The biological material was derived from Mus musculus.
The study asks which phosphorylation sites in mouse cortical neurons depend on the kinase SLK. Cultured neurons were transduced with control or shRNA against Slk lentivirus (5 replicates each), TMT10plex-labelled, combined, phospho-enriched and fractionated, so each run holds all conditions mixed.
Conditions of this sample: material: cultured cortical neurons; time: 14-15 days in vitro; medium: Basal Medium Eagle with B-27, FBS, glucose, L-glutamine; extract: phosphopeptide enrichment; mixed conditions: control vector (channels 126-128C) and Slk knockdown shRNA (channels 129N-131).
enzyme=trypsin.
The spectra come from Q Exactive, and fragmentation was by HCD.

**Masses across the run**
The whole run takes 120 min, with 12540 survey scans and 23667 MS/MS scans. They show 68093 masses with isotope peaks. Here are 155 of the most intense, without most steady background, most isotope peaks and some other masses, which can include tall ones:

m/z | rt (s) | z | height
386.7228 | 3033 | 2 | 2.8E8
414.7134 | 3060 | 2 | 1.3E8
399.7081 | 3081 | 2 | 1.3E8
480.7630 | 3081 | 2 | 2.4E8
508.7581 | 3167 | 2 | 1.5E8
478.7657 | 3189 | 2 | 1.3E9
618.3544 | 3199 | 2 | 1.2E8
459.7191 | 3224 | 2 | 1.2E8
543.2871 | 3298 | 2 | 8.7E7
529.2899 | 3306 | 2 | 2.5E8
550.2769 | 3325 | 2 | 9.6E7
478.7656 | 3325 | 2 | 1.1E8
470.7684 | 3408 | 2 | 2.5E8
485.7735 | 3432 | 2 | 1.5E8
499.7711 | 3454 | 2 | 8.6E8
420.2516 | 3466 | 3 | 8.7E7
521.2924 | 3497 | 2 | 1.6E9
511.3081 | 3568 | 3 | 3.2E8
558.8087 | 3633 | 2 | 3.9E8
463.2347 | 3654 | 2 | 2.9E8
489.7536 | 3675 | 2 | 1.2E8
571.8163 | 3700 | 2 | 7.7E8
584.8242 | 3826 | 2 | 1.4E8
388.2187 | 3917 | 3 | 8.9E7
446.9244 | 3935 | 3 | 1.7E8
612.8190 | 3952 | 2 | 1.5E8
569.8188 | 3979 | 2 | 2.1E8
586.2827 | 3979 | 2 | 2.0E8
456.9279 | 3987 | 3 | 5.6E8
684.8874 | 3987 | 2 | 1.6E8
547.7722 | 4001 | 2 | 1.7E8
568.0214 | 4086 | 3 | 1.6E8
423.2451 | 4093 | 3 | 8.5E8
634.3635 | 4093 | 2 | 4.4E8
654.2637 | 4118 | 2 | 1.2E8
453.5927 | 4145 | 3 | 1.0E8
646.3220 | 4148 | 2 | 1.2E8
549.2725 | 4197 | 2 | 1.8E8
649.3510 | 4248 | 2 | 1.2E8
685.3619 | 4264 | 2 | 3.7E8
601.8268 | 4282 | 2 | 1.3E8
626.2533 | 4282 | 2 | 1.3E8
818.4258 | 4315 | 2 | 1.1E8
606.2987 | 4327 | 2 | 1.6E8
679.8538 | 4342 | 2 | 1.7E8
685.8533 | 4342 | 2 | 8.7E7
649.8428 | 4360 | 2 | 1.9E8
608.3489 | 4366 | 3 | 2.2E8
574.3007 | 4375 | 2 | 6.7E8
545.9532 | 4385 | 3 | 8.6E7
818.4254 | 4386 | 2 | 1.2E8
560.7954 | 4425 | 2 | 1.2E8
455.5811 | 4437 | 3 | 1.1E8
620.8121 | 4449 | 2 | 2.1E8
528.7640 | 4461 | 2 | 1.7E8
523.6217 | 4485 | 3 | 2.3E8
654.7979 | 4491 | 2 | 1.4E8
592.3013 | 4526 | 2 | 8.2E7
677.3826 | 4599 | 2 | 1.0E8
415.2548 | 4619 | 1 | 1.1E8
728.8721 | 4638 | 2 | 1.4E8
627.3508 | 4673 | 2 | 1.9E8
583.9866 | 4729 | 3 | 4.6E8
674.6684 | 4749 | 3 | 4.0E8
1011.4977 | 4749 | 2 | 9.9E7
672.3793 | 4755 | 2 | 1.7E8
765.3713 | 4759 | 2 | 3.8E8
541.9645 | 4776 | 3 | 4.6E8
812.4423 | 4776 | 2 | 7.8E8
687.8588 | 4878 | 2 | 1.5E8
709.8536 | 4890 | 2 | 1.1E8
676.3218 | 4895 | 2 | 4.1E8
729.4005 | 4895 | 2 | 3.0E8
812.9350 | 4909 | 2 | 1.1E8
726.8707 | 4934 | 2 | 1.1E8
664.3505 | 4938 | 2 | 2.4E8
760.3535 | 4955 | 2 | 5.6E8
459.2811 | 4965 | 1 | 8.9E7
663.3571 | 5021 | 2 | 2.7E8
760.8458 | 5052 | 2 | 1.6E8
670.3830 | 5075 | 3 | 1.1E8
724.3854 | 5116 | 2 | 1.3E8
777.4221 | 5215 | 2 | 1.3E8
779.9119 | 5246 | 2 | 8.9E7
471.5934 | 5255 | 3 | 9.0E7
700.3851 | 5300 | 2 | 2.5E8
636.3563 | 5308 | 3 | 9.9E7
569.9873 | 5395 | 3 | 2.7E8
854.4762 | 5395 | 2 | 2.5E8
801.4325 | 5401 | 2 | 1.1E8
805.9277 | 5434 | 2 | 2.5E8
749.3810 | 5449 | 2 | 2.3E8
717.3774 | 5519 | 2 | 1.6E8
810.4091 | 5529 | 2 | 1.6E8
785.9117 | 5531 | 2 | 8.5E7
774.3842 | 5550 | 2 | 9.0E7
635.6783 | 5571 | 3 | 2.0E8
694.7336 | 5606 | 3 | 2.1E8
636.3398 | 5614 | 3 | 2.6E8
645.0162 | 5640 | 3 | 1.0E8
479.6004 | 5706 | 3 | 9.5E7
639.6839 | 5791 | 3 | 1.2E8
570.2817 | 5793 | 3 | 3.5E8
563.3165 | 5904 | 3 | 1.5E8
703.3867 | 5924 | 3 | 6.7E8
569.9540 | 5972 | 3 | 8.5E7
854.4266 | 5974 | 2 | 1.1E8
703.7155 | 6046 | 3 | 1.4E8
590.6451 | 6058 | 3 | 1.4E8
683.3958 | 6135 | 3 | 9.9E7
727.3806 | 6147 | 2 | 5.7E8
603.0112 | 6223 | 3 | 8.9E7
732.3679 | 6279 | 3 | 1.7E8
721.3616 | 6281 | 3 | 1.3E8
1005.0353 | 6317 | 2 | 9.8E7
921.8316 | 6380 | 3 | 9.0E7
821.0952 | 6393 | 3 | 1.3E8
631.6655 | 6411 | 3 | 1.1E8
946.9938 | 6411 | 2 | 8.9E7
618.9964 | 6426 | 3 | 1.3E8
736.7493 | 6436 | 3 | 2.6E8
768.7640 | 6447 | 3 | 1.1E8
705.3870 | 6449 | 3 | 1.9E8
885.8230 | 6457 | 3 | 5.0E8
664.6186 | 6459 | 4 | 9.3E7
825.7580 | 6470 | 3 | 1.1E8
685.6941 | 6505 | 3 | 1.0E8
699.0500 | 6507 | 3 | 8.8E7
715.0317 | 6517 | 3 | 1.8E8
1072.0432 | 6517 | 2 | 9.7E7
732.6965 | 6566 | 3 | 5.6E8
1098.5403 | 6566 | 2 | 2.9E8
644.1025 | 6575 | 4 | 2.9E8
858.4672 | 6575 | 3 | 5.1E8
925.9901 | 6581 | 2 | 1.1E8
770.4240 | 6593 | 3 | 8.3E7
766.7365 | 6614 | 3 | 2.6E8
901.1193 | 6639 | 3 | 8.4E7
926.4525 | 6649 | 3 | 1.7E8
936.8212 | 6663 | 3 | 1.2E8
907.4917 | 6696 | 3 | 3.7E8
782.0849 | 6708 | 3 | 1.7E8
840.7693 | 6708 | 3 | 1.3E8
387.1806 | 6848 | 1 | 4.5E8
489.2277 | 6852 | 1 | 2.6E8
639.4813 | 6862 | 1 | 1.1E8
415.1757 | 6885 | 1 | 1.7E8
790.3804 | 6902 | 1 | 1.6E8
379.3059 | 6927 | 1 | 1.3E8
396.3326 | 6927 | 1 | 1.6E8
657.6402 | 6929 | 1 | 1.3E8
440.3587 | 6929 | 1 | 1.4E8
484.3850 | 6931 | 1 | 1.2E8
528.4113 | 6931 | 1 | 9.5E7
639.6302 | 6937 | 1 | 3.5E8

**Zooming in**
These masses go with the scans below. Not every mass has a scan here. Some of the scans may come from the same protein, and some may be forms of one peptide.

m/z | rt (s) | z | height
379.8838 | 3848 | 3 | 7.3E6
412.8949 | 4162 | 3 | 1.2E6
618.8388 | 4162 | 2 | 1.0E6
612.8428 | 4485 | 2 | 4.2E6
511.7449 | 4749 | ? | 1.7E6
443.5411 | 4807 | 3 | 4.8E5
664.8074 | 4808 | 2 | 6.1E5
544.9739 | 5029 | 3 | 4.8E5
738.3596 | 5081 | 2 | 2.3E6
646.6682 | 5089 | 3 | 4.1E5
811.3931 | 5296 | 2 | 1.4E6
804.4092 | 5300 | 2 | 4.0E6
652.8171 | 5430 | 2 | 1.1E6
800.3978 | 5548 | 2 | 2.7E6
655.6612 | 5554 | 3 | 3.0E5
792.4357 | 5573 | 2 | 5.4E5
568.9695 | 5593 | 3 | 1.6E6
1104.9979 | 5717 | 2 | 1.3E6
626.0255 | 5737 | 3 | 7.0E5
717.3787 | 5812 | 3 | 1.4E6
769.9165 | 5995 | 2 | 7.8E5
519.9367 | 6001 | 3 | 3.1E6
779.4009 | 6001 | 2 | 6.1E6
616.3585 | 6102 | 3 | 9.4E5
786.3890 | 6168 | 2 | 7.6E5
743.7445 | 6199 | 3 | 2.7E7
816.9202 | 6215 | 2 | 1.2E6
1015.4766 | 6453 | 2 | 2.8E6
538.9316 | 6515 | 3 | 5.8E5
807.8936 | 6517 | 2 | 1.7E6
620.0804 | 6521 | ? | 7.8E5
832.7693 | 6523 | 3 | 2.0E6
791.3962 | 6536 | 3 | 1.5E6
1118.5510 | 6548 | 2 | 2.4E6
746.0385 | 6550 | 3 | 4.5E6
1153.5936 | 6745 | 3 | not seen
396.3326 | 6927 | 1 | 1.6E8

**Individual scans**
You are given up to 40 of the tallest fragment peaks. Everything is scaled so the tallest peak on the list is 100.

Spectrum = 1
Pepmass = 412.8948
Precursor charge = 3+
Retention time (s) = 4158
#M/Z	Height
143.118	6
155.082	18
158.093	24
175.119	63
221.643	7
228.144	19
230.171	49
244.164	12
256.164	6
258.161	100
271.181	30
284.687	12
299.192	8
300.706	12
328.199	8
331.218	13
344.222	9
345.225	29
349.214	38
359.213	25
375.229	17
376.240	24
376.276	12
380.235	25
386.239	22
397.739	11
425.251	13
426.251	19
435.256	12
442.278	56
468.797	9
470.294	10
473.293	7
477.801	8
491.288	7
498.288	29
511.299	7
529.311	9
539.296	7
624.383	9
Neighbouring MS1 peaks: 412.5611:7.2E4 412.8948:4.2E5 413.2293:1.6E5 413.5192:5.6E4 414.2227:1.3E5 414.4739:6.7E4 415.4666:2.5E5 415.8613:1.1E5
Suggested sequence: [+229.1629]-ERIS[+79.9663]PGIR
Assignment confidence: 0.99
Protein: Histone deacetylase 9 (Hdac9, Q99N13)
Peak annotations: 258.16 = b2^2; 175.12 = y1; 442.28 = y4; 230.17 = intact tag; 349.21 = b4-98^2; 498.29 = b2-17; 345.23 = y3; 359.21 = b1; 380.24 = precursor-98^3; 158.09 = y1-17; 426.25 = b6-98^2; 155.08 = internal-PG; 331.22 = a1; 425.25 = y4-17; 397.74 = b5-98^2; 624.38 = y6-98; 328.20 = y3-17; 511.30 = y5-98; 221.64 = y4^2

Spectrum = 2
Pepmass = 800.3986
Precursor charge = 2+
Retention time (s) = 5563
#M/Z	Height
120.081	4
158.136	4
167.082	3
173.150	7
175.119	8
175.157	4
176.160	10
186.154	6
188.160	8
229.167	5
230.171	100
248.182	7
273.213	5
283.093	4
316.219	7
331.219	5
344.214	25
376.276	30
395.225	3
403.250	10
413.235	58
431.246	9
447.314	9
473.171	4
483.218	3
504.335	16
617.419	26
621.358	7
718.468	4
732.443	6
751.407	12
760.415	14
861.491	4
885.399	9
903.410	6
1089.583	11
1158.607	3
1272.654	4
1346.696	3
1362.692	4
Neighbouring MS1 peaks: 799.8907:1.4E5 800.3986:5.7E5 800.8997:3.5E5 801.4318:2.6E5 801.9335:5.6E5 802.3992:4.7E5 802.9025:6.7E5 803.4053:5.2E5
Suggested sequence: [+229.1629]-NS[+79.9663]PMEDLGAK[+229.1629]
Assignment confidence: 0.99
Protein: TBC1 domain family member 9B (Tbc1d9b, Q5SVR0)
Peak annotations: 230.17 = intact tag; 413.24 = b2-98; 376.28 = y1; 617.42 = y4; 344.21 = b1; 504.34 = y3; 751.41 = precursor-98^2; 1089.58 = y8; 885.40 = b6-98; 447.31 = y2; 431.25 = y6^2; 316.22 = a1; 732.44 = y5; 861.49 = y6; 473.17 = internal-PMED; 1158.61 = y9-98; 483.22 = a2

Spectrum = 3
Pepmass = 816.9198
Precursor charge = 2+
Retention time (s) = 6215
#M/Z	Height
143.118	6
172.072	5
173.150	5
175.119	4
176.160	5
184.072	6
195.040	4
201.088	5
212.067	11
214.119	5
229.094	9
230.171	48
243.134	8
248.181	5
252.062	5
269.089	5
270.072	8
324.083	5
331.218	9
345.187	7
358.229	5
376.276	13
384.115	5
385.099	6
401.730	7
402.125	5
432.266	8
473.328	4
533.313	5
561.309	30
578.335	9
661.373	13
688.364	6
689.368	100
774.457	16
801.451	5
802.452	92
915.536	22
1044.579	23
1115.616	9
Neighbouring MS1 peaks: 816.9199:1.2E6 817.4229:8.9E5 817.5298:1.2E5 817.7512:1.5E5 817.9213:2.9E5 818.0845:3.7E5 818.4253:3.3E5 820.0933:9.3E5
Suggested sequence: [+229.1629]-TTEQLIEAVNNGD
Assignment confidence: 0.99
Protein: Calcium/calmodulin-dependent protein kinase type II subunit beta (Camk2b, P28652)
Peak annotations: 689.37 = b4; 802.45 = b5; 230.17 = intact tag; 561.31 = b3; 1044.58 = b7; 915.54 = b6; 774.46 = a5; 661.37 = a4; 1115.62 = b8; 229.09 = internal-NN; 331.22 = b1; 432.27 = b2; 243.13 = internal-IE; 402.13 = y4-17; 201.09 = internal-EA; 172.07 = internal-NG; 533.31 = a3; 214.12 = internal-VN

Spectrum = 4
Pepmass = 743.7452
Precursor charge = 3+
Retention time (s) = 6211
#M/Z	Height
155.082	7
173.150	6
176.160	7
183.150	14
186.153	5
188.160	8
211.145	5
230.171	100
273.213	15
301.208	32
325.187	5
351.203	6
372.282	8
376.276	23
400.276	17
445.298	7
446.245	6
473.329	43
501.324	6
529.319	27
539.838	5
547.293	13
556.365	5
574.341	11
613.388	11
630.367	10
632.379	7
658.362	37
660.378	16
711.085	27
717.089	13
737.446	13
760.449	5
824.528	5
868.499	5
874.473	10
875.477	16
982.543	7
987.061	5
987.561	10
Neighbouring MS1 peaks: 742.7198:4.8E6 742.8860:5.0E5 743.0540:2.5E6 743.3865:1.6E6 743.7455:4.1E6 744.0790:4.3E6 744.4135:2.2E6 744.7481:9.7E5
Suggested sequence: [+229.1629]-AVEEPLNAFK[+229.1629]ES[+79.9663]K[+229.1629]
Assignment confidence: 0.99
Protein: Leukocyte surface antigen CD47 (Cd47, A0A2R8W6P0)
Peak annotations: 230.17 = intact tag; 658.36 = b4; 301.21 = b1; 529.32 = b3; 711.09 = precursor-98^3; 376.28 = y1; 400.28 = b2; 273.21 = a1; 183.15 = internal-PL-28; 737.45 = y9-98^2; 574.34 = y3-98; 630.37 = a4; 372.28 = a2; 445.30 = y2-98; 982.54 = b7; 632.38 = y7-98^2; 501.32 = a3; 211.15 = internal-PL; 868.50 = b6; 539.84 = y5-98^2; 325.19 = internal-PLN

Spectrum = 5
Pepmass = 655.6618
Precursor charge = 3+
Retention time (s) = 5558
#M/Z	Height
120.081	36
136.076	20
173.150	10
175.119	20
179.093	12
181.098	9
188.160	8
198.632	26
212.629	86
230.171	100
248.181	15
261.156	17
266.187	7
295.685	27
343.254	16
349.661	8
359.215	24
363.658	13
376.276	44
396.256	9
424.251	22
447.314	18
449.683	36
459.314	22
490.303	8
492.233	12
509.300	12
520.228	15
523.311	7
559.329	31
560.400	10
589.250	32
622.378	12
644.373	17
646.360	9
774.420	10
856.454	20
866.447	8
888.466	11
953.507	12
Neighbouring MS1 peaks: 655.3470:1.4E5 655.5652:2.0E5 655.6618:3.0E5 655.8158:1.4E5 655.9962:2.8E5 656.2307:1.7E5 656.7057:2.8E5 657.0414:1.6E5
Suggested sequence: [+229.1629]-LTDSQNFDEYM[+15.9949]K[+229.1629]
Assignment confidence: 0.99
Protein: Fatty acid-binding protein, brain (Fabp7, P51880)
Peak annotations: 230.17 = intact tag; 376.28 = y1; 120.08 = F immonium; 559.33 = b3; 459.31 = y2-64; 136.08 = Y immonium; 343.25 = b1; 622.38 = y3-64; 888.47 = b6; 774.42 = b5; 646.36 = b4; 866.45 = y5-64; 523.31 = y2

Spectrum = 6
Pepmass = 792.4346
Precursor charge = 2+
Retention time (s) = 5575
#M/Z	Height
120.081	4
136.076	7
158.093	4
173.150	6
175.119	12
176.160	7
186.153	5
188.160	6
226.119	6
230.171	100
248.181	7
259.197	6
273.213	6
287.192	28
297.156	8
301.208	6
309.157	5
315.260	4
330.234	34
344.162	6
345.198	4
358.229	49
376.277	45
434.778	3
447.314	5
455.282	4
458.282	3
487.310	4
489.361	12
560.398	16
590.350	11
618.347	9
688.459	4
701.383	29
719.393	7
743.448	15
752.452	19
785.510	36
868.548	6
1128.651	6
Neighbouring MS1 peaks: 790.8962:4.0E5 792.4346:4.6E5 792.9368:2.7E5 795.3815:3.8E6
Suggested sequence: [+229.1629]-GAPYT[+79.9663]PQALK[+229.1629]
Assignment confidence: 0.99
Protein: Pleckstrin homology domain-containing family O member 1 (Plekho1, Q9JIY0)
Peak annotations: 230.17 = intact tag; 358.23 = b2; 376.28 = y1; 785.51 = y5; 330.23 = a2; 701.38 = b5-98; 287.19 = b1; 560.40 = y3; 743.45 = precursor-98^2; 489.36 = y2; 590.35 = a4; 618.35 = b4; 297.16 = internal-PQA; 136.08 = Y immonium; 226.12 = internal-PQ; 868.55 = y6-98; 259.20 = a1; 455.28 = b3; 688.46 = y4; 434.78 = y6-98^2

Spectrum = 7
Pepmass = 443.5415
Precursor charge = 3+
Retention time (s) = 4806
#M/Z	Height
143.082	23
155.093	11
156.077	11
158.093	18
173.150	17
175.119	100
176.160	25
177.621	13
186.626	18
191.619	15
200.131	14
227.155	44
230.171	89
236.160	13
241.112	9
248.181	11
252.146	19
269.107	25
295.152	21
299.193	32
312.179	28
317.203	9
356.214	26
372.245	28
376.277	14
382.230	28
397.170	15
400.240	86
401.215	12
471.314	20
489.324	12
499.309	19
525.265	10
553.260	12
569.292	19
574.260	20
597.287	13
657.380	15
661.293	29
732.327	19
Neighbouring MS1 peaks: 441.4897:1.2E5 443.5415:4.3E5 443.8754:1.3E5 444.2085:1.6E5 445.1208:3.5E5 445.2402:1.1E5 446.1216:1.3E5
Suggested sequence: [+229.1629]-ST[+79.9663]VASMMHR
Assignment confidence: 0.60
Could also be: [+229.1629]-S[+79.9663]TVASMMHR [0.40]
Protein: Calcium/calmodulin-dependent protein kinase type II subunit beta (Camk2b, P28652) (or a close relative)
Peak annotations for the first candidate: 175.12 = y1; 230.17 = intact tag; 400.24 = b2-98; 661.29 = y5; 312.18 = y2; 269.11 = internal-MH; 295.15 = y2-17; 574.26 = y4; 569.29 = a3; 732.33 = y6; 499.31 = b3-98; 158.09 = y1-17; 657.38 = b5-98; 597.29 = b3; 317.20 = b1; 241.11 = internal-MH-28

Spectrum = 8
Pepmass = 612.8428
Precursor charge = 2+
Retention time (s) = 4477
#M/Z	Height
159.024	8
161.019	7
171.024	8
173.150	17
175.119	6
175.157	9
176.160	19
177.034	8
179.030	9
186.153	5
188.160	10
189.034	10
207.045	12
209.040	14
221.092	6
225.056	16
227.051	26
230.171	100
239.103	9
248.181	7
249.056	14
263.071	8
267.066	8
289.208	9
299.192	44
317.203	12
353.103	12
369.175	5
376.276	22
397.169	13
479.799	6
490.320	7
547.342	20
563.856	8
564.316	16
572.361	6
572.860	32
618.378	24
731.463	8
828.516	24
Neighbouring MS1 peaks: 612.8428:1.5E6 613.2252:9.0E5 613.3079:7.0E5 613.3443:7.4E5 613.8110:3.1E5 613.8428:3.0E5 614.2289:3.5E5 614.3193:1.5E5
Suggested sequence: [+229.1629]-S[+79.9663]PLAGNK[+229.1629]
Assignment confidence: 0.99
Protein: Lysine-specific demethylase PHF2 (Phf2, Q9WTU0)
Peak annotations: 230.17 = intact tag; 828.52 = y6; 618.38 = y4; 376.28 = y1; 547.34 = y3; 397.17 = b1; 731.46 = y5; 563.86 = precursor-98^2; 490.32 = y2; 369.18 = a1

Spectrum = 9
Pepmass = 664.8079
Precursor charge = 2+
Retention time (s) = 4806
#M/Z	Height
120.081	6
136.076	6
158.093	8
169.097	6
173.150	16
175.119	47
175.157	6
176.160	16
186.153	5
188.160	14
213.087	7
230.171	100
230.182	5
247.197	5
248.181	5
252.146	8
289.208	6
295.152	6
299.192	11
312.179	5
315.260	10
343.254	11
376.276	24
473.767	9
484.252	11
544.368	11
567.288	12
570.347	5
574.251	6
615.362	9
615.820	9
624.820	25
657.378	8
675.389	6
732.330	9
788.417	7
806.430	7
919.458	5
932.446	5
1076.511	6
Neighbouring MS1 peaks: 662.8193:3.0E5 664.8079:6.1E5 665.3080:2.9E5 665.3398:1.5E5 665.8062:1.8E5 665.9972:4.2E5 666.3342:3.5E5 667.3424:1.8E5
Suggested sequence: [+229.1629]-S[+79.9663]TVASMMHR
Assignment confidence: 0.98
Protein: Calcium/calmodulin-dependent protein kinase type II subunit beta (Camk2b, P28652) (or a close relative)
Peak annotations: 230.17 = intact tag; 175.12 = y1; 615.82 = precursor-98^2; 732.33 = y6; 657.38 = b5-98; 158.09 = y1-17; 788.42 = b6-98; 295.15 = y2-17; 932.45 = y8; 312.18 = y2; 919.46 = b7-98; 570.35 = b4-98

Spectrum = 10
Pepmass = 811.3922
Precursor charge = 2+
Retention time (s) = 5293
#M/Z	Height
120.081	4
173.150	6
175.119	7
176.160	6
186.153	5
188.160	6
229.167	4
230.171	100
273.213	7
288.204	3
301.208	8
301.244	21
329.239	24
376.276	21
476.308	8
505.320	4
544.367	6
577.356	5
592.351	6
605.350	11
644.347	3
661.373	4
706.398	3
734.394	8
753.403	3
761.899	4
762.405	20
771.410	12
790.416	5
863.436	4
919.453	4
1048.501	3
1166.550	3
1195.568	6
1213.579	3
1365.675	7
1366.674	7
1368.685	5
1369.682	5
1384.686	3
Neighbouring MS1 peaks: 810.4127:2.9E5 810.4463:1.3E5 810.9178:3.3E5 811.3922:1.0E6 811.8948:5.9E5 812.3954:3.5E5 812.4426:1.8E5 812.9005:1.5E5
Suggested sequence: [+229.1629]-VFEEES[+79.9663]SEK[+229.1629]
Assignment confidence: 0.95
Protein: Versican core protein (Vcan, Q62059)
Peak annotations: 230.17 = intact tag; 329.24 = b1; 301.24 = a1; 376.28 = y1; 762.41 = precursor-98^2; 605.35 = b3; 476.31 = b2; 734.39 = b4; 1195.57 = y8-98; 592.35 = y3; 790.42 = y5-98; 577.36 = a3; 863.44 = b5; 120.08 = F immonium; 661.37 = y4-98; 919.45 = y6-98; 505.32 = y2; 1048.50 = y7-98; 706.40 = a4

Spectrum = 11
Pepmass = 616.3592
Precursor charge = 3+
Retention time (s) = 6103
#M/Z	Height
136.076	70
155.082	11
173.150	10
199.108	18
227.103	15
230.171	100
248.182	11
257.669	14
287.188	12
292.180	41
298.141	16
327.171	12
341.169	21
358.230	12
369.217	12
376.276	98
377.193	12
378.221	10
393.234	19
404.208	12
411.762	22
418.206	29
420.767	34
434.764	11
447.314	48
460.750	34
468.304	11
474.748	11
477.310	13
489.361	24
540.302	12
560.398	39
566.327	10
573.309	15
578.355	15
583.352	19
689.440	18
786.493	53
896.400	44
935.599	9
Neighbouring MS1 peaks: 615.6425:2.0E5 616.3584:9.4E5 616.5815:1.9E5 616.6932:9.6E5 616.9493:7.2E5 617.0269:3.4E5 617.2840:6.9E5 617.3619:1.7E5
Suggested sequence: [+229.1629]-QRS[+79.9663]PGLLPEALK[+229.1629]
Assignment confidence: 0.99
Protein: FK506-binding protein-like (Fkbpl, O35450)
Peak annotations: 230.17 = intact tag; 376.28 = y1; 786.49 = y5; 292.18 = b3-98^2; 560.40 = y3; 418.21 = b5^2; 489.36 = y2; 341.17 = b3^2; 583.35 = b3-98; 689.44 = y4; 298.14 = internal-PEA; 257.67 = b2^2; 369.22 = b5-98^2; 358.23 = b1; 474.75 = b6^2

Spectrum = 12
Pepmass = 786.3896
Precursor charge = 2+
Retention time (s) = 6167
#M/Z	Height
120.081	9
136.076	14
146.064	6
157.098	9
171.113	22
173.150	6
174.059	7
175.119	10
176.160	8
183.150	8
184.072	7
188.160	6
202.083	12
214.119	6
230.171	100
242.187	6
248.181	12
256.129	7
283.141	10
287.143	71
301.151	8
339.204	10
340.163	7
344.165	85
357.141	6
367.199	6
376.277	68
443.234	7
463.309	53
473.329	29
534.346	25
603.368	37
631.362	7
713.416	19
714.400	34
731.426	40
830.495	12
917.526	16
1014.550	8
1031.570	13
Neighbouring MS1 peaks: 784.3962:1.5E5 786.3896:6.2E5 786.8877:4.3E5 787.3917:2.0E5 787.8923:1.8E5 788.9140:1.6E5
Suggested sequence: [+42.0106]-MIGVNSVQS[+79.9663]ASK[+229.1629]
Assignment confidence: 0.99
Protein: Pleckstrin and Sec7 domain containing 3 (Psd3, Q8C0E9)
Peak annotations: 230.17 = intact tag; 344.17 = b3; 287.14 = b2; 376.28 = y1; 463.31 = y2; 731.43 = y5-98; 603.37 = y4-98; 534.35 = y3; 171.11 = internal-IG; 917.53 = y7-98; 1031.57 = y8-98; 202.08 = internal-NS; 830.50 = y6-98; 283.14 = internal-VNS-18; 157.10 = internal-GV; 301.15 = internal-VNS; 174.06 = b1; 443.23 = b4; 184.07 = internal-NS-18; 214.12 = internal-VN; 146.06 = a1

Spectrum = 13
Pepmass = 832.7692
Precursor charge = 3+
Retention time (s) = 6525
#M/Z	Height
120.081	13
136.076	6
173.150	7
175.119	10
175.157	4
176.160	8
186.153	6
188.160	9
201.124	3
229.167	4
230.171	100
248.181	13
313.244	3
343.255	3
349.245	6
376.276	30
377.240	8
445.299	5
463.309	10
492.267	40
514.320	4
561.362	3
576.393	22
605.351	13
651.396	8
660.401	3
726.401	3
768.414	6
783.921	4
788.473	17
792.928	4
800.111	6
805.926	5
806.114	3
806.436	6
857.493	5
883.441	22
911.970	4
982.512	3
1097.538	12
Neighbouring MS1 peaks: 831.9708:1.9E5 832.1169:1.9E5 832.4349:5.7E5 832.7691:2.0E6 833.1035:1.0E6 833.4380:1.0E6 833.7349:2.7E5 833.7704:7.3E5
Suggested sequence: [+229.1629]-FDLYDVDSK[+229.1629]S[+79.9663]PDLSK[+229.1629]
Assignment confidence: 0.95
Protein: Copine-5 (Cpne5, Q8JZW4)
Peak annotations: 230.17 = intact tag; 492.27 = b2; 376.28 = y1; 883.44 = b5; 576.39 = y3; 788.47 = y5; 120.08 = F immonium; 605.35 = b3; 1097.54 = b7; 463.31 = y2; 651.40 = y8-98^2; 377.24 = b1; 349.25 = a1; 136.08 = Y immonium; 800.11 = precursor-98^3; 768.41 = b4; 857.49 = y6-98; 805.93 = b10-98^2; 445.30 = y2-18; 911.97 = b12-98^2; 201.12 = internal-LS; 982.51 = b6

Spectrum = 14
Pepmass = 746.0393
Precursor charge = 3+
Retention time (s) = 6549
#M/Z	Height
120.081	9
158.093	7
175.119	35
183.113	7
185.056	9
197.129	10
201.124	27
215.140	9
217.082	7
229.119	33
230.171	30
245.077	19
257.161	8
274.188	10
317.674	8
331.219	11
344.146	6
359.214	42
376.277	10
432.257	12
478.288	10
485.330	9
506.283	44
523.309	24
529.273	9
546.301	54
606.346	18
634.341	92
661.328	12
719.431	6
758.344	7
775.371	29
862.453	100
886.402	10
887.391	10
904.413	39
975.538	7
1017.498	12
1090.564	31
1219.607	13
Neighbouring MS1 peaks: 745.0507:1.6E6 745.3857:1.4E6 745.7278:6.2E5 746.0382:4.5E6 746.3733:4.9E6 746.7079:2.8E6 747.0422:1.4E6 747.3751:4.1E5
Suggested sequence: [+229.1629]-EFQLDLDEIENDNGTVR
Assignment confidence: 0.99
Protein: Cytoskeleton-associated protein 5 (Ckap5, A2AGT5)
Peak annotations: 862.45 = b5; 634.34 = b3; 546.30 = y5; 506.28 = b2; 359.21 = b1; 904.41 = y8; 175.12 = y1; 229.12 = internal-LD; 1090.56 = b7; 230.17 = intact tag; 775.37 = y7; 201.12 = internal-TV; 245.08 = internal-DE; 606.35 = a3; 1219.61 = b8; 1017.50 = y9; 432.26 = y4; 661.33 = y6; 331.22 = a1; 478.29 = a2; 887.39 = y8-17; 886.40 = y8-18; 274.19 = y2; 120.08 = F immonium; 529.27 = y5-17; 257.16 = y2-17; 975.54 = b6; 217.08 = internal-DE-28; 758.34 = y7-17; 158.09 = y1-17; 183.11 = internal-TV-18; 344.15 = internal-DLD

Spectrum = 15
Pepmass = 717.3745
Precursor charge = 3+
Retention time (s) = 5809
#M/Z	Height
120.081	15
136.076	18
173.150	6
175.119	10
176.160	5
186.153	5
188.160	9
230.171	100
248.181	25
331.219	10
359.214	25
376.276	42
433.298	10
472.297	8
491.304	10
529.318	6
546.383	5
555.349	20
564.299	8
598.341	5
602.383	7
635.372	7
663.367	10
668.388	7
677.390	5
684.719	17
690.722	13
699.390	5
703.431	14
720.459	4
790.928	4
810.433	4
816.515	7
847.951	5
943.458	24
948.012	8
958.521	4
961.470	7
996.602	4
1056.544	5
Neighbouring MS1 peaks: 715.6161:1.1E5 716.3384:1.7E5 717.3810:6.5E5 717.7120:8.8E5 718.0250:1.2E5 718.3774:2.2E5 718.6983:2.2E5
Suggested sequence: [+229.1629]-ELGS[+79.9663]TEDIYITSRK[+229.1629]
Assignment confidence: 0.60
Could also be: [+229.1629]-ELGST[+79.9663]EDIYITSRK[+229.1629] [0.25]
Protein: Disheveled-associated activator of morphogenesis 2 (Daam2, Q80U19)
Peak annotations for the first candidate: 230.17 = intact tag; 376.28 = y1; 359.21 = b1; 943.46 = b7-98; 555.35 = y7^2; 136.08 = Y immonium; 684.72 = precursor-98^3; 703.43 = y4-17; 331.22 = a1; 472.30 = b2; 602.38 = y3-17; 816.52 = y5-17; 529.32 = b3; 677.39 = y9^2; 598.34 = b4-98; 1056.54 = b8-98; 699.39 = b5-98; 996.60 = y6; 790.93 = y12-98^2; 720.46 = y4

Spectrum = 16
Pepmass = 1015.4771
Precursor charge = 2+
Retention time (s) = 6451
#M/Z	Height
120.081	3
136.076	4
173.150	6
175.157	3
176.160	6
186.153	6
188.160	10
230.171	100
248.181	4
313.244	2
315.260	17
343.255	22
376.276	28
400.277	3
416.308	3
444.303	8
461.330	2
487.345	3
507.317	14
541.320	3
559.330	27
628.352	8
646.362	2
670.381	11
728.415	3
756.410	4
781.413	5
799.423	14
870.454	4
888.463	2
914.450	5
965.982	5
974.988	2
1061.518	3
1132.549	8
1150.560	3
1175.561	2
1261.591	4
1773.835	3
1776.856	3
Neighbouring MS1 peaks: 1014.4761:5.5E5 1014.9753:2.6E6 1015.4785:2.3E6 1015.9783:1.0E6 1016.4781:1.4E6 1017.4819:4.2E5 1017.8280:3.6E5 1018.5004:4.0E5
Suggested sequence: [+229.1629]-LTDS[+79.9663]QNFDEYMK[+229.1629] selected as M+1
Assignment confidence: 0.99
Protein: Fatty acid-binding protein, brain (Fabp7, P51880)
Peak annotations: 230.17 = intact tag; 376.28 = y1; 559.33 = b3; 343.26 = b1; 315.26 = a1; 799.42 = y4; 507.32 = y2; 670.38 = y3; 444.30 = b2; 628.35 = b4-98; 1132.55 = b8-98; 781.41 = y4-18; 914.45 = y5; 965.98 = precursor-98^2; 870.45 = b6-98; 136.08 = Y immonium; 1261.59 = b9-98; 756.41 = b5-98; 1061.52 = y6; 120.08 = F immonium; 416.31 = a2; 541.32 = b3-18; 1175.56 = y7

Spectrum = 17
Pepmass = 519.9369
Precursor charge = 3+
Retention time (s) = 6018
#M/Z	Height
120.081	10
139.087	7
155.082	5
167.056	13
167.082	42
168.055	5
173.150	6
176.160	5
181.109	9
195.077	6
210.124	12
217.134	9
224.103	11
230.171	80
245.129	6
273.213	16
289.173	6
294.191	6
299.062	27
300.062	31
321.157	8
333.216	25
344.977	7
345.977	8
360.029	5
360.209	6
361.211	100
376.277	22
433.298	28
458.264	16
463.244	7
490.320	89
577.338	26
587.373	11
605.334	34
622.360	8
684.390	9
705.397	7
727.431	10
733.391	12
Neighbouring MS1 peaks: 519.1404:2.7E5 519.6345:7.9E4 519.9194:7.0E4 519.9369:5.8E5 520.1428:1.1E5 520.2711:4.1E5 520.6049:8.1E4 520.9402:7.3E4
Suggested sequence: [+229.1629]-MPFQAS[+79.9663]PGGK[+229.1629]
Assignment confidence: 0.99
Protein: Methyl-CpG-binding protein 2 (Mecp2, Q9Z2D6)
Peak annotations: 361.21 = b1; 490.32 = y3; 230.17 = intact tag; 605.33 = b3; 433.30 = y2; 577.34 = a3; 333.22 = a1; 376.28 = y1; 458.26 = b2; 733.39 = b4; 587.37 = y4; 120.08 = F immonium; 727.43 = y6-98; 217.13 = internal-PF-28; 705.40 = a4; 245.13 = internal-PF; 294.19 = y4^2; 155.08 = internal-PG

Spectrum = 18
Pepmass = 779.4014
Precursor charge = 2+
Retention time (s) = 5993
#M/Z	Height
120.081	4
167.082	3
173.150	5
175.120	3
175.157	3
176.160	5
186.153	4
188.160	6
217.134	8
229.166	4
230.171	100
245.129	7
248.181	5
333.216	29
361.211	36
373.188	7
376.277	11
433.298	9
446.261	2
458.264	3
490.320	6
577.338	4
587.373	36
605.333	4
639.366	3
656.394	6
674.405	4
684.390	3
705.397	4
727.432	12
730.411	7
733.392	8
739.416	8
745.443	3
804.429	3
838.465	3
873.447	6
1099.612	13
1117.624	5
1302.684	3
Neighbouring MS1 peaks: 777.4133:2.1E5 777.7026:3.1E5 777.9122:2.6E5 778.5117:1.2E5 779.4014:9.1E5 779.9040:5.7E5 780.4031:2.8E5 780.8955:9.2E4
Same neutral mass as scan 17, in a different charge state and at about the same time. Shared peaks include scan 17's b1, b2, b3, b4, y1, y2, y3 and y4.
Suggested sequence: [+229.1629]-MPFQAS[+79.9663]PGGK[+229.1629]
Assignment confidence: 0.99
Protein: Methyl-CpG-binding protein 2 (Mecp2, Q9Z2D6)
Peak annotations: 230.17 = intact tag; 587.37 = y4; 361.21 = b1; 333.22 = a1; 1099.61 = y9-98; 727.43 = y6-98; 376.28 = y1; 433.30 = y2; 217.13 = internal-PF-28; 733.39 = b4; 730.41 = precursor-98^2; 245.13 = internal-PF; 373.19 = internal-PFQ; 656.39 = y5-98; 490.32 = y3; 873.45 = b6-98; 605.33 = b3; 577.34 = a3; 120.08 = F immonium; 705.40 = a4; 804.43 = b5; 458.26 = b2

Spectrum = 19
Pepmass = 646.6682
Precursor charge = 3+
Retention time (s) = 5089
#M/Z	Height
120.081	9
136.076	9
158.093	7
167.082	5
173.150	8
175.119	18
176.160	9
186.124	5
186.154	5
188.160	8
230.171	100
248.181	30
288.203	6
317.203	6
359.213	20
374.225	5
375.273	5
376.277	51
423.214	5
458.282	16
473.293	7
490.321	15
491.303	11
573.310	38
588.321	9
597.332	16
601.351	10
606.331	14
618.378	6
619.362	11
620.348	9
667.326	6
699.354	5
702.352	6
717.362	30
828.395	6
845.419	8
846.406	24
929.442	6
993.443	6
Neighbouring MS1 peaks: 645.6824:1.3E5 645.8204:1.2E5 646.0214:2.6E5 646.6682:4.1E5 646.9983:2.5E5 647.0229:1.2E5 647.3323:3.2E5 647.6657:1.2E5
Suggested sequence: [+229.1629]-EELDERISREEFR selected as M+1
Assignment confidence: 0.55
Could also be: [+229.1629]-C[+57.0215]RGNETALRFC[+57.0215]PAR selected as M+1 [0.15]
Protein: Protein unc-80 homolog (Unc80, Q8BLN6), if the peptide is right
Peak annotations for the first candidate: 230.17 = intact tag; 359.21 = b1; 175.12 = y1; 601.35 = b3; 120.08 = F immonium; 845.42 = b5; 158.09 = y1-17

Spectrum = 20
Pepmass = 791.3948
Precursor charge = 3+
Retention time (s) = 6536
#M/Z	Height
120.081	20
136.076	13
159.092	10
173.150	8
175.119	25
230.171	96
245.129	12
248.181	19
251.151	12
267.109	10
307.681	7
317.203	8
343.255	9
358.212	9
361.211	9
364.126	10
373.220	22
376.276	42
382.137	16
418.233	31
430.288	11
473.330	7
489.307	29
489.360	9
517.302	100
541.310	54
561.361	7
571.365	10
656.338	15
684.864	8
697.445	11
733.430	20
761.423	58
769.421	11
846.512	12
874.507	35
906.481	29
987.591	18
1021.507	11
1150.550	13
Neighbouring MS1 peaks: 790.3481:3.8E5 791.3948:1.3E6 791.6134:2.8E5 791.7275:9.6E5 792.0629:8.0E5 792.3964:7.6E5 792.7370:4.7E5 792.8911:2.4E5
Suggested sequence: [+229.1629]-MGVPFLLHEDHLDVS[+79.9663]PTR
Assignment confidence: 0.99
Protein: Protein unc-80 homolog (Unc80, Q8BLN6)
Peak annotations: 517.30 = b3; 230.17 = intact tag; 761.42 = b5; 541.31 = y5-98; 874.51 = b6; 418.23 = b2; 489.31 = a3; 906.48 = y8-98; 175.12 = y1; 373.22 = y3; 733.43 = a5; 120.08 = F immonium; 987.59 = b7; 382.14 = internal-HED; 656.34 = y6-98; 1150.55 = y10-98; 245.13 = internal-PF; 846.51 = a6; 251.15 = internal-LH; 769.42 = y7-98; 1021.51 = y9-98; 364.13 = internal-VS[+79.9663]P; 267.11 = internal-HE; 358.21 = internal-PFL; 361.21 = b1; 684.86 = b10^2

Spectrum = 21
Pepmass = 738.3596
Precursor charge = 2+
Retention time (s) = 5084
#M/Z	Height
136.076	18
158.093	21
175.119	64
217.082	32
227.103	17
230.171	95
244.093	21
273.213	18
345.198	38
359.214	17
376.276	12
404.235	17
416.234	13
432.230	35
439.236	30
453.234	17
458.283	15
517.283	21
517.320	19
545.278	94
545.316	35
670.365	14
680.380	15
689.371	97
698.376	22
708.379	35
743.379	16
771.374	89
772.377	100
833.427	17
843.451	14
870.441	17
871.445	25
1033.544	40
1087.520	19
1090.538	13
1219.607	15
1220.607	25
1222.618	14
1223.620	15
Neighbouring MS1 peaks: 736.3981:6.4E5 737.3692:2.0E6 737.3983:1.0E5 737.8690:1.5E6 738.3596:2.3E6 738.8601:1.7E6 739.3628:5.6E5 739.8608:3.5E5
Suggested sequence: [+229.1629]-DSLYAS[+79.9663]GANLR
Assignment confidence: 0.99
Protein: Adhesion G protein-coupled receptor L1 (Adgrl1, Q80TR1)
Peak annotations: 689.37 = precursor-98^2; 230.17 = intact tag; 175.12 = y1; 1033.54 = y10-98; 345.20 = b1; 432.23 = b2; 708.38 = b4; 545.32 = b3; 158.09 = y1-17; 517.32 = a3; 136.08 = Y immonium; 404.24 = a2; 833.43 = y8-98; 680.38 = a4; 670.37 = y7-98; 1090.54 = b9-98

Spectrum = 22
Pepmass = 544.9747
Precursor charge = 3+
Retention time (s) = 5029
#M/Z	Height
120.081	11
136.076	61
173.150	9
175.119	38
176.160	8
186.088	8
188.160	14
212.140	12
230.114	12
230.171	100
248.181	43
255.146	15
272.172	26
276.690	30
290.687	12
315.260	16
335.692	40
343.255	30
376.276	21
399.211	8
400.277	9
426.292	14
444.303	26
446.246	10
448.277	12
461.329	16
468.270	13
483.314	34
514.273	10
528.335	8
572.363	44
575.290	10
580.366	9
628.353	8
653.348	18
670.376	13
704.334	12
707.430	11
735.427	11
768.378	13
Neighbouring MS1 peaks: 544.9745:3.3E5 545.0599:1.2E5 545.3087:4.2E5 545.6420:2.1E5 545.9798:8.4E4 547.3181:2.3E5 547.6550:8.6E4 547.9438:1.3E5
Suggested sequence: [+229.1629]-LTQYIDGQGRPR
Assignment confidence: 0.95
Protein: Calcium/calmodulin-dependent protein kinase type II subunit beta (Camk2b, P28652) (or a close relative)
Peak annotations: 230.17 = intact tag; 136.08 = Y immonium; 572.36 = b3; 335.69 = y6^2; 175.12 = y1; 343.26 = b1; 444.30 = b2; 272.17 = y2; 653.35 = y6-17; 315.26 = a1; 255.15 = y2-17; 426.29 = b2-18; 768.38 = y7-17; 468.27 = y4-17; 670.38 = y6; 230.11 = internal-TQ; 707.43 = a4; 735.43 = b4; 399.21 = internal-GQGR; 186.09 = internal-GQ

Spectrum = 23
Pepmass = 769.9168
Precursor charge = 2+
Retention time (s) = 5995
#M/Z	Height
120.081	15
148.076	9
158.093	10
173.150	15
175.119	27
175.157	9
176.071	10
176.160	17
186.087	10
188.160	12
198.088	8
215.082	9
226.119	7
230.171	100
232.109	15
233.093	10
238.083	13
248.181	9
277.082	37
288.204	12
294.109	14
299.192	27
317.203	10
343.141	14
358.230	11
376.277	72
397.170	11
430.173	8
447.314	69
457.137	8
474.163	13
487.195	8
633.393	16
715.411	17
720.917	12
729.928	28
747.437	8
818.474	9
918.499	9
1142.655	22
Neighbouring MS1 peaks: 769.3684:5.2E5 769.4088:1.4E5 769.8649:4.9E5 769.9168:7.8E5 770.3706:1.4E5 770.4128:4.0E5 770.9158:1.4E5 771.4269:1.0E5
Suggested sequence: [+229.1629]-S[+79.9663]PQVLSSSLGVR
Assignment confidence: 0.70
Could also be: [+229.1629]-S[+79.9663]TGQLELGRLR [0.05]
Protein: B-cell CLL/lymphoma 9-like protein (Bcl9l, Q67FY2), if the peptide is right
Peak annotations for the first candidate: 230.17 = intact tag; 175.12 = y1; 1142.66 = y11; 720.92 = precursor-98^2; 397.17 = b1; 158.09 = y1-17; 818.47 = y8

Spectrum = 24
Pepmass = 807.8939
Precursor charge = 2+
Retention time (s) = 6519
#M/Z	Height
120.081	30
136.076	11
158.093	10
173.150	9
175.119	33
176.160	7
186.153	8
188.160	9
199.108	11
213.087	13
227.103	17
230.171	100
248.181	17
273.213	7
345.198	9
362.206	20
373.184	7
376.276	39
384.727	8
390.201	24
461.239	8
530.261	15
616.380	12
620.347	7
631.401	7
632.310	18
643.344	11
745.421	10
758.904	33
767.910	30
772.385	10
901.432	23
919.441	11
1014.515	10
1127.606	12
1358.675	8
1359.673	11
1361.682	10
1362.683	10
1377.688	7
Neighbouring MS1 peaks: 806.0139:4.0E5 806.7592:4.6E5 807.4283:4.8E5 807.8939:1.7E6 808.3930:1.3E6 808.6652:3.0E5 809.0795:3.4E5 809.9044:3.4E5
Suggested sequence: [+229.1629]-C[+57.0215]AS[+79.9663]LEEILSQR
Assignment confidence: 0.99
Protein: Pleckstrin homology domain-containing family O member 1 (Plekho1, Q9JIY0)
Peak annotations: 230.17 = intact tag; 175.12 = y1; 758.90 = precursor-98^2; 390.20 = b1; 901.43 = b6-98; 362.21 = a1; 530.26 = b3-98; 616.38 = y5; 1127.61 = b8-98; 643.34 = b4-98; 772.39 = b5-98; 1014.52 = b7-98; 745.42 = y6; 158.09 = y1-17; 461.24 = b2; 373.18 = y3-17

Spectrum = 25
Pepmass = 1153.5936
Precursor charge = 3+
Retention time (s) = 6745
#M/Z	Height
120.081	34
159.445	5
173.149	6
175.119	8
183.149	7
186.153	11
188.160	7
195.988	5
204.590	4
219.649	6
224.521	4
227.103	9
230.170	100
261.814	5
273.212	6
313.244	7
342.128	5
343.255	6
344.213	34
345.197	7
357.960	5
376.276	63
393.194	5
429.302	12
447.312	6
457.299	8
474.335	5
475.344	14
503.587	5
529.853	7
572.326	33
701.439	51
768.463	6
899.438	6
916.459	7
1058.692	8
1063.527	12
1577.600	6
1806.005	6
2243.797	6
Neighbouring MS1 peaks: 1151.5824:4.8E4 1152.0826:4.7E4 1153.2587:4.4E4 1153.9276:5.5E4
Suggested sequence: unassigned

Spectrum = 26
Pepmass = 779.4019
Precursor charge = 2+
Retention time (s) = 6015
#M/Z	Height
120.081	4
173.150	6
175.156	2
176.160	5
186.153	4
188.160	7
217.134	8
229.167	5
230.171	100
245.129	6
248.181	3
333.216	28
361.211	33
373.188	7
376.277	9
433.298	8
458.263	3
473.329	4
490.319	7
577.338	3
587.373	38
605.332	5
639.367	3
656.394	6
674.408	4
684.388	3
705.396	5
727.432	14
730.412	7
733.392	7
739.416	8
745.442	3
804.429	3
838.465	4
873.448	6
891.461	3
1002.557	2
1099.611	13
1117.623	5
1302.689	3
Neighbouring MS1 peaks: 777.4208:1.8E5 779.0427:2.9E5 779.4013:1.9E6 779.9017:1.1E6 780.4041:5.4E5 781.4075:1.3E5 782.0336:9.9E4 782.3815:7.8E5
The same neutral mass as scan 17, in a different charge state and at about the same time. The peaks in common include that scan's b1, b2, b3, b4, y1, y2, y3 and y4.
Suggested sequence: [+229.1629]-MPFQAS[+79.9663]PGGK[+229.1629]
Assignment confidence: 0.99
Protein: Methyl-CpG-binding protein 2 (Mecp2, Q9Z2D6)
Peak annotations: 230.17 = intact tag; 587.37 = y4; 361.21 = b1; 333.22 = a1; 727.43 = y6-98; 1099.61 = y9-98; 376.28 = y1; 217.13 = internal-PF-28; 433.30 = y2; 730.41 = precursor-98^2; 373.19 = internal-PFQ; 733.39 = b4; 490.32 = y3; 656.39 = y5-98; 245.13 = internal-PF; 873.45 = b6-98; 605.33 = b3; 705.40 = a4; 120.08 = F immonium; 804.43 = b5; 458.26 = b2; 577.34 = a3; 1002.56 = y8-98

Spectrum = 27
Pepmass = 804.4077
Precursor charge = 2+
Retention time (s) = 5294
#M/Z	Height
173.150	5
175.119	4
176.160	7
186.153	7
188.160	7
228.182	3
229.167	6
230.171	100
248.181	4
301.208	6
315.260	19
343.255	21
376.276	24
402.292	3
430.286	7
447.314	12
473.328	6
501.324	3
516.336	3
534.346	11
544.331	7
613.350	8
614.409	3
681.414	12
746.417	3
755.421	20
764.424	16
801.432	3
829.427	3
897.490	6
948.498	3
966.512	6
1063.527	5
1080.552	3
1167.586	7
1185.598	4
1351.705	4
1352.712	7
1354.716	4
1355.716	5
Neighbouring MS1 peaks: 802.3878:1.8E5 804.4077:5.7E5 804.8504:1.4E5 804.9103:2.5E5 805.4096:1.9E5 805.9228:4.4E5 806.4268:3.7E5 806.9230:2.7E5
Suggested sequence: [+229.1629]-ISNS[+79.9663]SEFSAK[+229.1629]
Assignment confidence: 0.95
Protein: Pleckstrin and Sec7 domain containing 3 (Psd3, Q8C0E9)
Peak annotations: 230.17 = intact tag; 376.28 = y1; 343.26 = b1; 755.42 = precursor-98^2; 315.26 = a1; 447.31 = y2; 681.41 = y4; 534.35 = y3; 613.35 = b4-98; 430.29 = b2; 1167.59 = y9-98; 544.33 = b3; 897.49 = y6; 966.51 = y7-98; 1063.53 = b8-98; 402.29 = a2; 1080.55 = y8-98; 516.34 = a3; 829.43 = b6-98

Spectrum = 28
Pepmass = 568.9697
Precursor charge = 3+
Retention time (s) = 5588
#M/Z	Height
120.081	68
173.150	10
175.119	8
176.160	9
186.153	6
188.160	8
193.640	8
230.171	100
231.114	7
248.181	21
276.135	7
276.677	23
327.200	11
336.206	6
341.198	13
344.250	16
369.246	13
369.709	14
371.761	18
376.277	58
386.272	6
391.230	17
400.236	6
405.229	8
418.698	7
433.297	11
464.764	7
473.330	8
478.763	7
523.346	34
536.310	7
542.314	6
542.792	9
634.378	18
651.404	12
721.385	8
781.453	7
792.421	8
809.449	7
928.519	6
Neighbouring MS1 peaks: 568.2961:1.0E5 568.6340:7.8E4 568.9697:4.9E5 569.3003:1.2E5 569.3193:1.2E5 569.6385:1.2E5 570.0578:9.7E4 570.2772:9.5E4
Suggested sequence: [+229.1629]-RPS[+79.9663]EGAFQFK[+229.1629]
Assignment confidence: 0.99
Protein: Protein unc-80 homolog (Unc80, Q8BLN6)
Peak annotations: 230.17 = intact tag; 120.08 = F immonium; 376.28 = y1; 523.35 = y2; 276.68 = b3-98^2; 634.38 = y3-17; 391.23 = y4-17^2; 369.71 = b5-98^2; 341.20 = b4-98^2; 651.40 = y3; 542.79 = b8-98^2; 405.23 = b6-98^2; 193.64 = b1^2; 418.70 = b5^2; 536.31 = precursor-98^3; 781.45 = y4-17; 276.14 = internal-FQ; 478.76 = b7-98^2; 809.45 = b6-98; 386.27 = b1

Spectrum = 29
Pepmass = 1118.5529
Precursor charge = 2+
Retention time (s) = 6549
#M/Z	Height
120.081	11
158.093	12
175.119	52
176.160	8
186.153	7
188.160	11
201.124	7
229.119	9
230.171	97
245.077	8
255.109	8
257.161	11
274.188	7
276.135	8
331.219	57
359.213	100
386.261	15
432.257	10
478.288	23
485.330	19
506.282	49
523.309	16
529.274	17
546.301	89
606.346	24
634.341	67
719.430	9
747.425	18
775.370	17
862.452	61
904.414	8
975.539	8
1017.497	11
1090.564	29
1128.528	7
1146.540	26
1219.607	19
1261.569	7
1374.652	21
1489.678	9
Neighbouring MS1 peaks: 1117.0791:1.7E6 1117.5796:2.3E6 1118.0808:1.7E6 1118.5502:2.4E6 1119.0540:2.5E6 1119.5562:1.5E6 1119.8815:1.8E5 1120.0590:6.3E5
Same neutral mass as scan 14, at another charge and at about the same time. Shared peaks include scan 14's b8, y1, y2, y4, y5, y7, y8 and y9.
Suggested sequence: [+229.1629]-EFQLDLDEIENDNGTVR
Assignment confidence: 0.99
Protein: Cytoskeleton-associated protein 5 (Ckap5, A2AGT5)
Peak annotations: 359.21 = b1; 230.17 = intact tag; 546.30 = y5; 634.34 = b3; 862.45 = b5; 331.22 = a1; 175.12 = y1; 506.28 = b2; 1090.56 = b7; 1146.54 = y10; 606.35 = a3; 478.29 = a2; 1374.65 = y12; 1219.61 = b8; 747.43 = b4; 775.37 = y7; 529.27 = y5-17; 158.09 = y1-17; 120.08 = F immonium; 1017.50 = y9; 257.16 = y2-17; 432.26 = y4; 1489.68 = y13; 229.12 = internal-LD; 719.43 = a4; 276.14 = internal-FQ; 975.54 = b6; 245.08 = internal-DE; 904.41 = y8; 1128.53 = y10-18; 274.19 = y2; 201.12 = internal-TV; 1261.57 = y11

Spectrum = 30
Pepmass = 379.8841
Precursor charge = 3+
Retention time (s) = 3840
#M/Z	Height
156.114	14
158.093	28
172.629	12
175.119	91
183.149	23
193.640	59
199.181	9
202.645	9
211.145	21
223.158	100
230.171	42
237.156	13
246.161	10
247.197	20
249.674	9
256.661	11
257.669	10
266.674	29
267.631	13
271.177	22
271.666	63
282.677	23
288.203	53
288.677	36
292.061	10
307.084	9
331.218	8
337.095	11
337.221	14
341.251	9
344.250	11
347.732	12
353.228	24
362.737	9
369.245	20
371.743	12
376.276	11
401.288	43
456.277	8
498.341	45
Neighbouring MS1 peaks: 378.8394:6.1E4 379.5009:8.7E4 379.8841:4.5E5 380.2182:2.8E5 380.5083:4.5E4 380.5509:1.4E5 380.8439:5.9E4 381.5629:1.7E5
Suggested sequence: [+229.1629]-RSS[+79.9663]PLLR
Assignment confidence: 0.98
Protein: Histone deacetylase 9 (Hdac9, Q99N13) (or a close relative)
Peak annotations: 175.12 = y1; 271.67 = b3-98^2; 193.64 = b1^2; 288.20 = y2; 498.34 = y4; 401.29 = y3; 230.17 = intact tag; 158.09 = y1-17; 183.15 = internal-PL-28; 271.18 = y2-17; 211.15 = internal-PL; 237.16 = b2^2; 249.67 = y4^2; 456.28 = b2-17

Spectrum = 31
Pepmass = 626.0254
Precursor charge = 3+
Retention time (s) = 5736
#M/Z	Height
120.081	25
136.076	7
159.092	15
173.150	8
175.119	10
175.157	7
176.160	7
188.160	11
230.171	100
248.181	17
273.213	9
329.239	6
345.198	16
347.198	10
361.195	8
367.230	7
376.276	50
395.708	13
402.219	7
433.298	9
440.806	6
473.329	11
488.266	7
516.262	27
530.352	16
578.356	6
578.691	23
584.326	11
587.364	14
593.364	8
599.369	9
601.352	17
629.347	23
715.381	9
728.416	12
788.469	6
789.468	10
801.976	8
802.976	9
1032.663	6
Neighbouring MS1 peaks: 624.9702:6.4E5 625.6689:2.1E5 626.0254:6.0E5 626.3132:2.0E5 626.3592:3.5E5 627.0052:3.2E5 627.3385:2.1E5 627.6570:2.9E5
Suggested sequence: [+229.1629]-DGNLVTS[+79.9663]FK[+229.1629]K[+229.1629]
Assignment confidence: 0.75
Could also be: [+229.1629]-DGNLVT[+79.9663]SFK[+229.1629]K[+229.1629] [0.25]
Protein: Histone deacetylase 9 (Hdac9, Q99N13)
Peak annotations for the first candidate: 230.17 = intact tag; 376.28 = y1; 516.26 = b3; 120.08 = F immonium; 629.35 = b4; 601.35 = a4; 345.20 = b1; 728.42 = b5; 593.36 = precursor-98^3; 488.27 = a3; 402.22 = b2; 440.81 = y3^2

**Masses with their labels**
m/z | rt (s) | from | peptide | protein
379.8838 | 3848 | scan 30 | [+229.1629]-RSS[+79.9663]PLLR | Hdac9 (or a close relative)
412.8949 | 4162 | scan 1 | [+229.1629]-ERIS[+79.9663]PGIR | Hdac9
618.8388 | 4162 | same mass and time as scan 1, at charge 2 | [+229.1629]-ERIS[+79.9663]PGIR | Hdac9
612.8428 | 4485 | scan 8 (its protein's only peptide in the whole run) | [+229.1629]-S[+79.9663]PLAGNK[+229.1629] | Phf2 (rests on one peptide)
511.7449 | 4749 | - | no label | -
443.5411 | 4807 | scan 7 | [+229.1629]-ST[+79.9663]VASMMHR (site uncertain) | Camk2b (or a close relative)
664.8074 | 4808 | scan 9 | [+229.1629]-S[+79.9663]TVASMMHR | Camk2b (or a close relative)
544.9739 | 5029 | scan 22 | [+229.1629]-LTQYIDGQGRPR | Camk2b (or a close relative)
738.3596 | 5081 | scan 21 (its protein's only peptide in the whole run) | [+229.1629]-DSLYAS[+79.9663]GANLR | Adgrl1 (rests on one peptide)
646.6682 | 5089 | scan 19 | [+229.1629]-EELDERISREEFR selected as M+1 (uncertain) | Unc80, if the peptide is right
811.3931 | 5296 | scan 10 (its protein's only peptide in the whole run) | [+229.1629]-VFEEES[+79.9663]SEK[+229.1629] | Vcan (rests on one peptide)
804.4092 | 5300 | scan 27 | [+229.1629]-ISNS[+79.9663]SEFSAK[+229.1629] | Psd3
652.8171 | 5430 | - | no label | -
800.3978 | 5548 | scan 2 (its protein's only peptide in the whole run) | [+229.1629]-NS[+79.9663]PMEDLGAK[+229.1629] | Tbc1d9b (rests on one peptide)
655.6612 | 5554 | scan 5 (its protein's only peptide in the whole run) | [+229.1629]-LTDSQNFDEYM[+15.9949]K[+229.1629] | Fabp7 (rests on one peptide)
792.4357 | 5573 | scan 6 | [+229.1629]-GAPYT[+79.9663]PQALK[+229.1629] | Plekho1
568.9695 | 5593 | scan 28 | [+229.1629]-RPS[+79.9663]EGAFQFK[+229.1629] | Unc80
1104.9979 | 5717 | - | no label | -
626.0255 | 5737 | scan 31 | [+229.1629]-DGNLVTS[+79.9663]FK[+229.1629]K[+229.1629] (site uncertain) | Hdac9
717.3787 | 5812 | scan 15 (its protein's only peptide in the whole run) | [+229.1629]-ELGS[+79.9663]TEDIYITSRK[+229.1629] (site uncertain) | Daam2 (rests on one peptide)
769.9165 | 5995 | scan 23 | [+229.1629]-S[+79.9663]PQVLSSSLGVR (uncertain) | Bcl9l, if the peptide is right
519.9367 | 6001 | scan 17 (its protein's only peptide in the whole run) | [+229.1629]-MPFQAS[+79.9663]PGGK[+229.1629] | Mecp2 (rests on one peptide)
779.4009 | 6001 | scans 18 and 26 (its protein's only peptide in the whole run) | [+229.1629]-MPFQAS[+79.9663]PGGK[+229.1629] | Mecp2 (rests on one peptide)
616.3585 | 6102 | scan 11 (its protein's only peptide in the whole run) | [+229.1629]-QRS[+79.9663]PGLLPEALK[+229.1629] | Fkbpl (rests on one peptide)
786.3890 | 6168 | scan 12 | [+42.0106]-MIGVNSVQS[+79.9663]ASK[+229.1629] | Psd3
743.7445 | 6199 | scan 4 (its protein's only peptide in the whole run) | [+229.1629]-AVEEPLNAFK[+229.1629]ES[+79.9663]K[+229.1629] | Cd47 (rests on one peptide)
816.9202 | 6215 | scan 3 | [+229.1629]-TTEQLIEAVNNGD | Camk2b
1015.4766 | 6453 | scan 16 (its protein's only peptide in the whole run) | [+229.1629]-LTDS[+79.9663]QNFDEYMK[+229.1629] selected as M+1 | Fabp7 (rests on one peptide)
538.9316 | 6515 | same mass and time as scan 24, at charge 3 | [+229.1629]-C[+57.0215]AS[+79.9663]LEEILSQR | Plekho1
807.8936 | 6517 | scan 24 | [+229.1629]-C[+57.0215]AS[+79.9663]LEEILSQR | Plekho1
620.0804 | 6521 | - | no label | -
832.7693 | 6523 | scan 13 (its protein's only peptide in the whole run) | [+229.1629]-FDLYDVDSK[+229.1629]S[+79.9663]PDLSK[+229.1629] | Cpne5 (rests on one peptide)
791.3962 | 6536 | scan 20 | [+229.1629]-MGVPFLLHEDHLDVS[+79.9663]PTR | Unc80
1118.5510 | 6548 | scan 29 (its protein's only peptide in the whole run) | [+229.1629]-EFQLDLDEIENDNGTVR | Ckap5 (rests on one peptide)
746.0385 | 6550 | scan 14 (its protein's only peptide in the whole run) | [+229.1629]-EFQLDLDEIENDNGTVR | Ckap5 (rests on one peptide)
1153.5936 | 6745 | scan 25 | no label | -
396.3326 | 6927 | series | likely a PEG-type polymer or detergent, in a series 44.026 Da apart in neutral mass | -

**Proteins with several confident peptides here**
- Scans 1, 30 and 31: 3 peptides of Histone deacetylase 9 (Hdac9, Q99N13). These scans cover residues 238-244, 247-256 and 427-434 of its 588 residues. 1 of the peptides could also come from a close relative.
- Scans 3, 7, 9 and 22: 3 peptides of Calcium/calmodulin-dependent protein kinase type II subunit beta (Camk2b, P28652). These scans cover residues 276-284, 417-429 and 498-509 of its 542 residues. 2 of the peptides could also come from a close relative.
- Scans 6 and 24: 2 peptides of Pleckstrin homology domain-containing family O member 1 (Plekho1, Q9JIY0). These scans cover residues 249-258 and 268-278 of its 408 residues.
- Scans 12 and 27: 2 peptides of Pleckstrin and Sec7 domain containing 3 (Psd3, Q8C0E9). These scans cover residues 1-12 and 41-50 of its 390 residues.
- Scans 20 and 28: 2 peptides of Protein unc-80 homolog (Unc80, Q8BLN6). These scans cover residues 473-490 and 711-720 of its 3326 residues. Scan 19 may belong here too.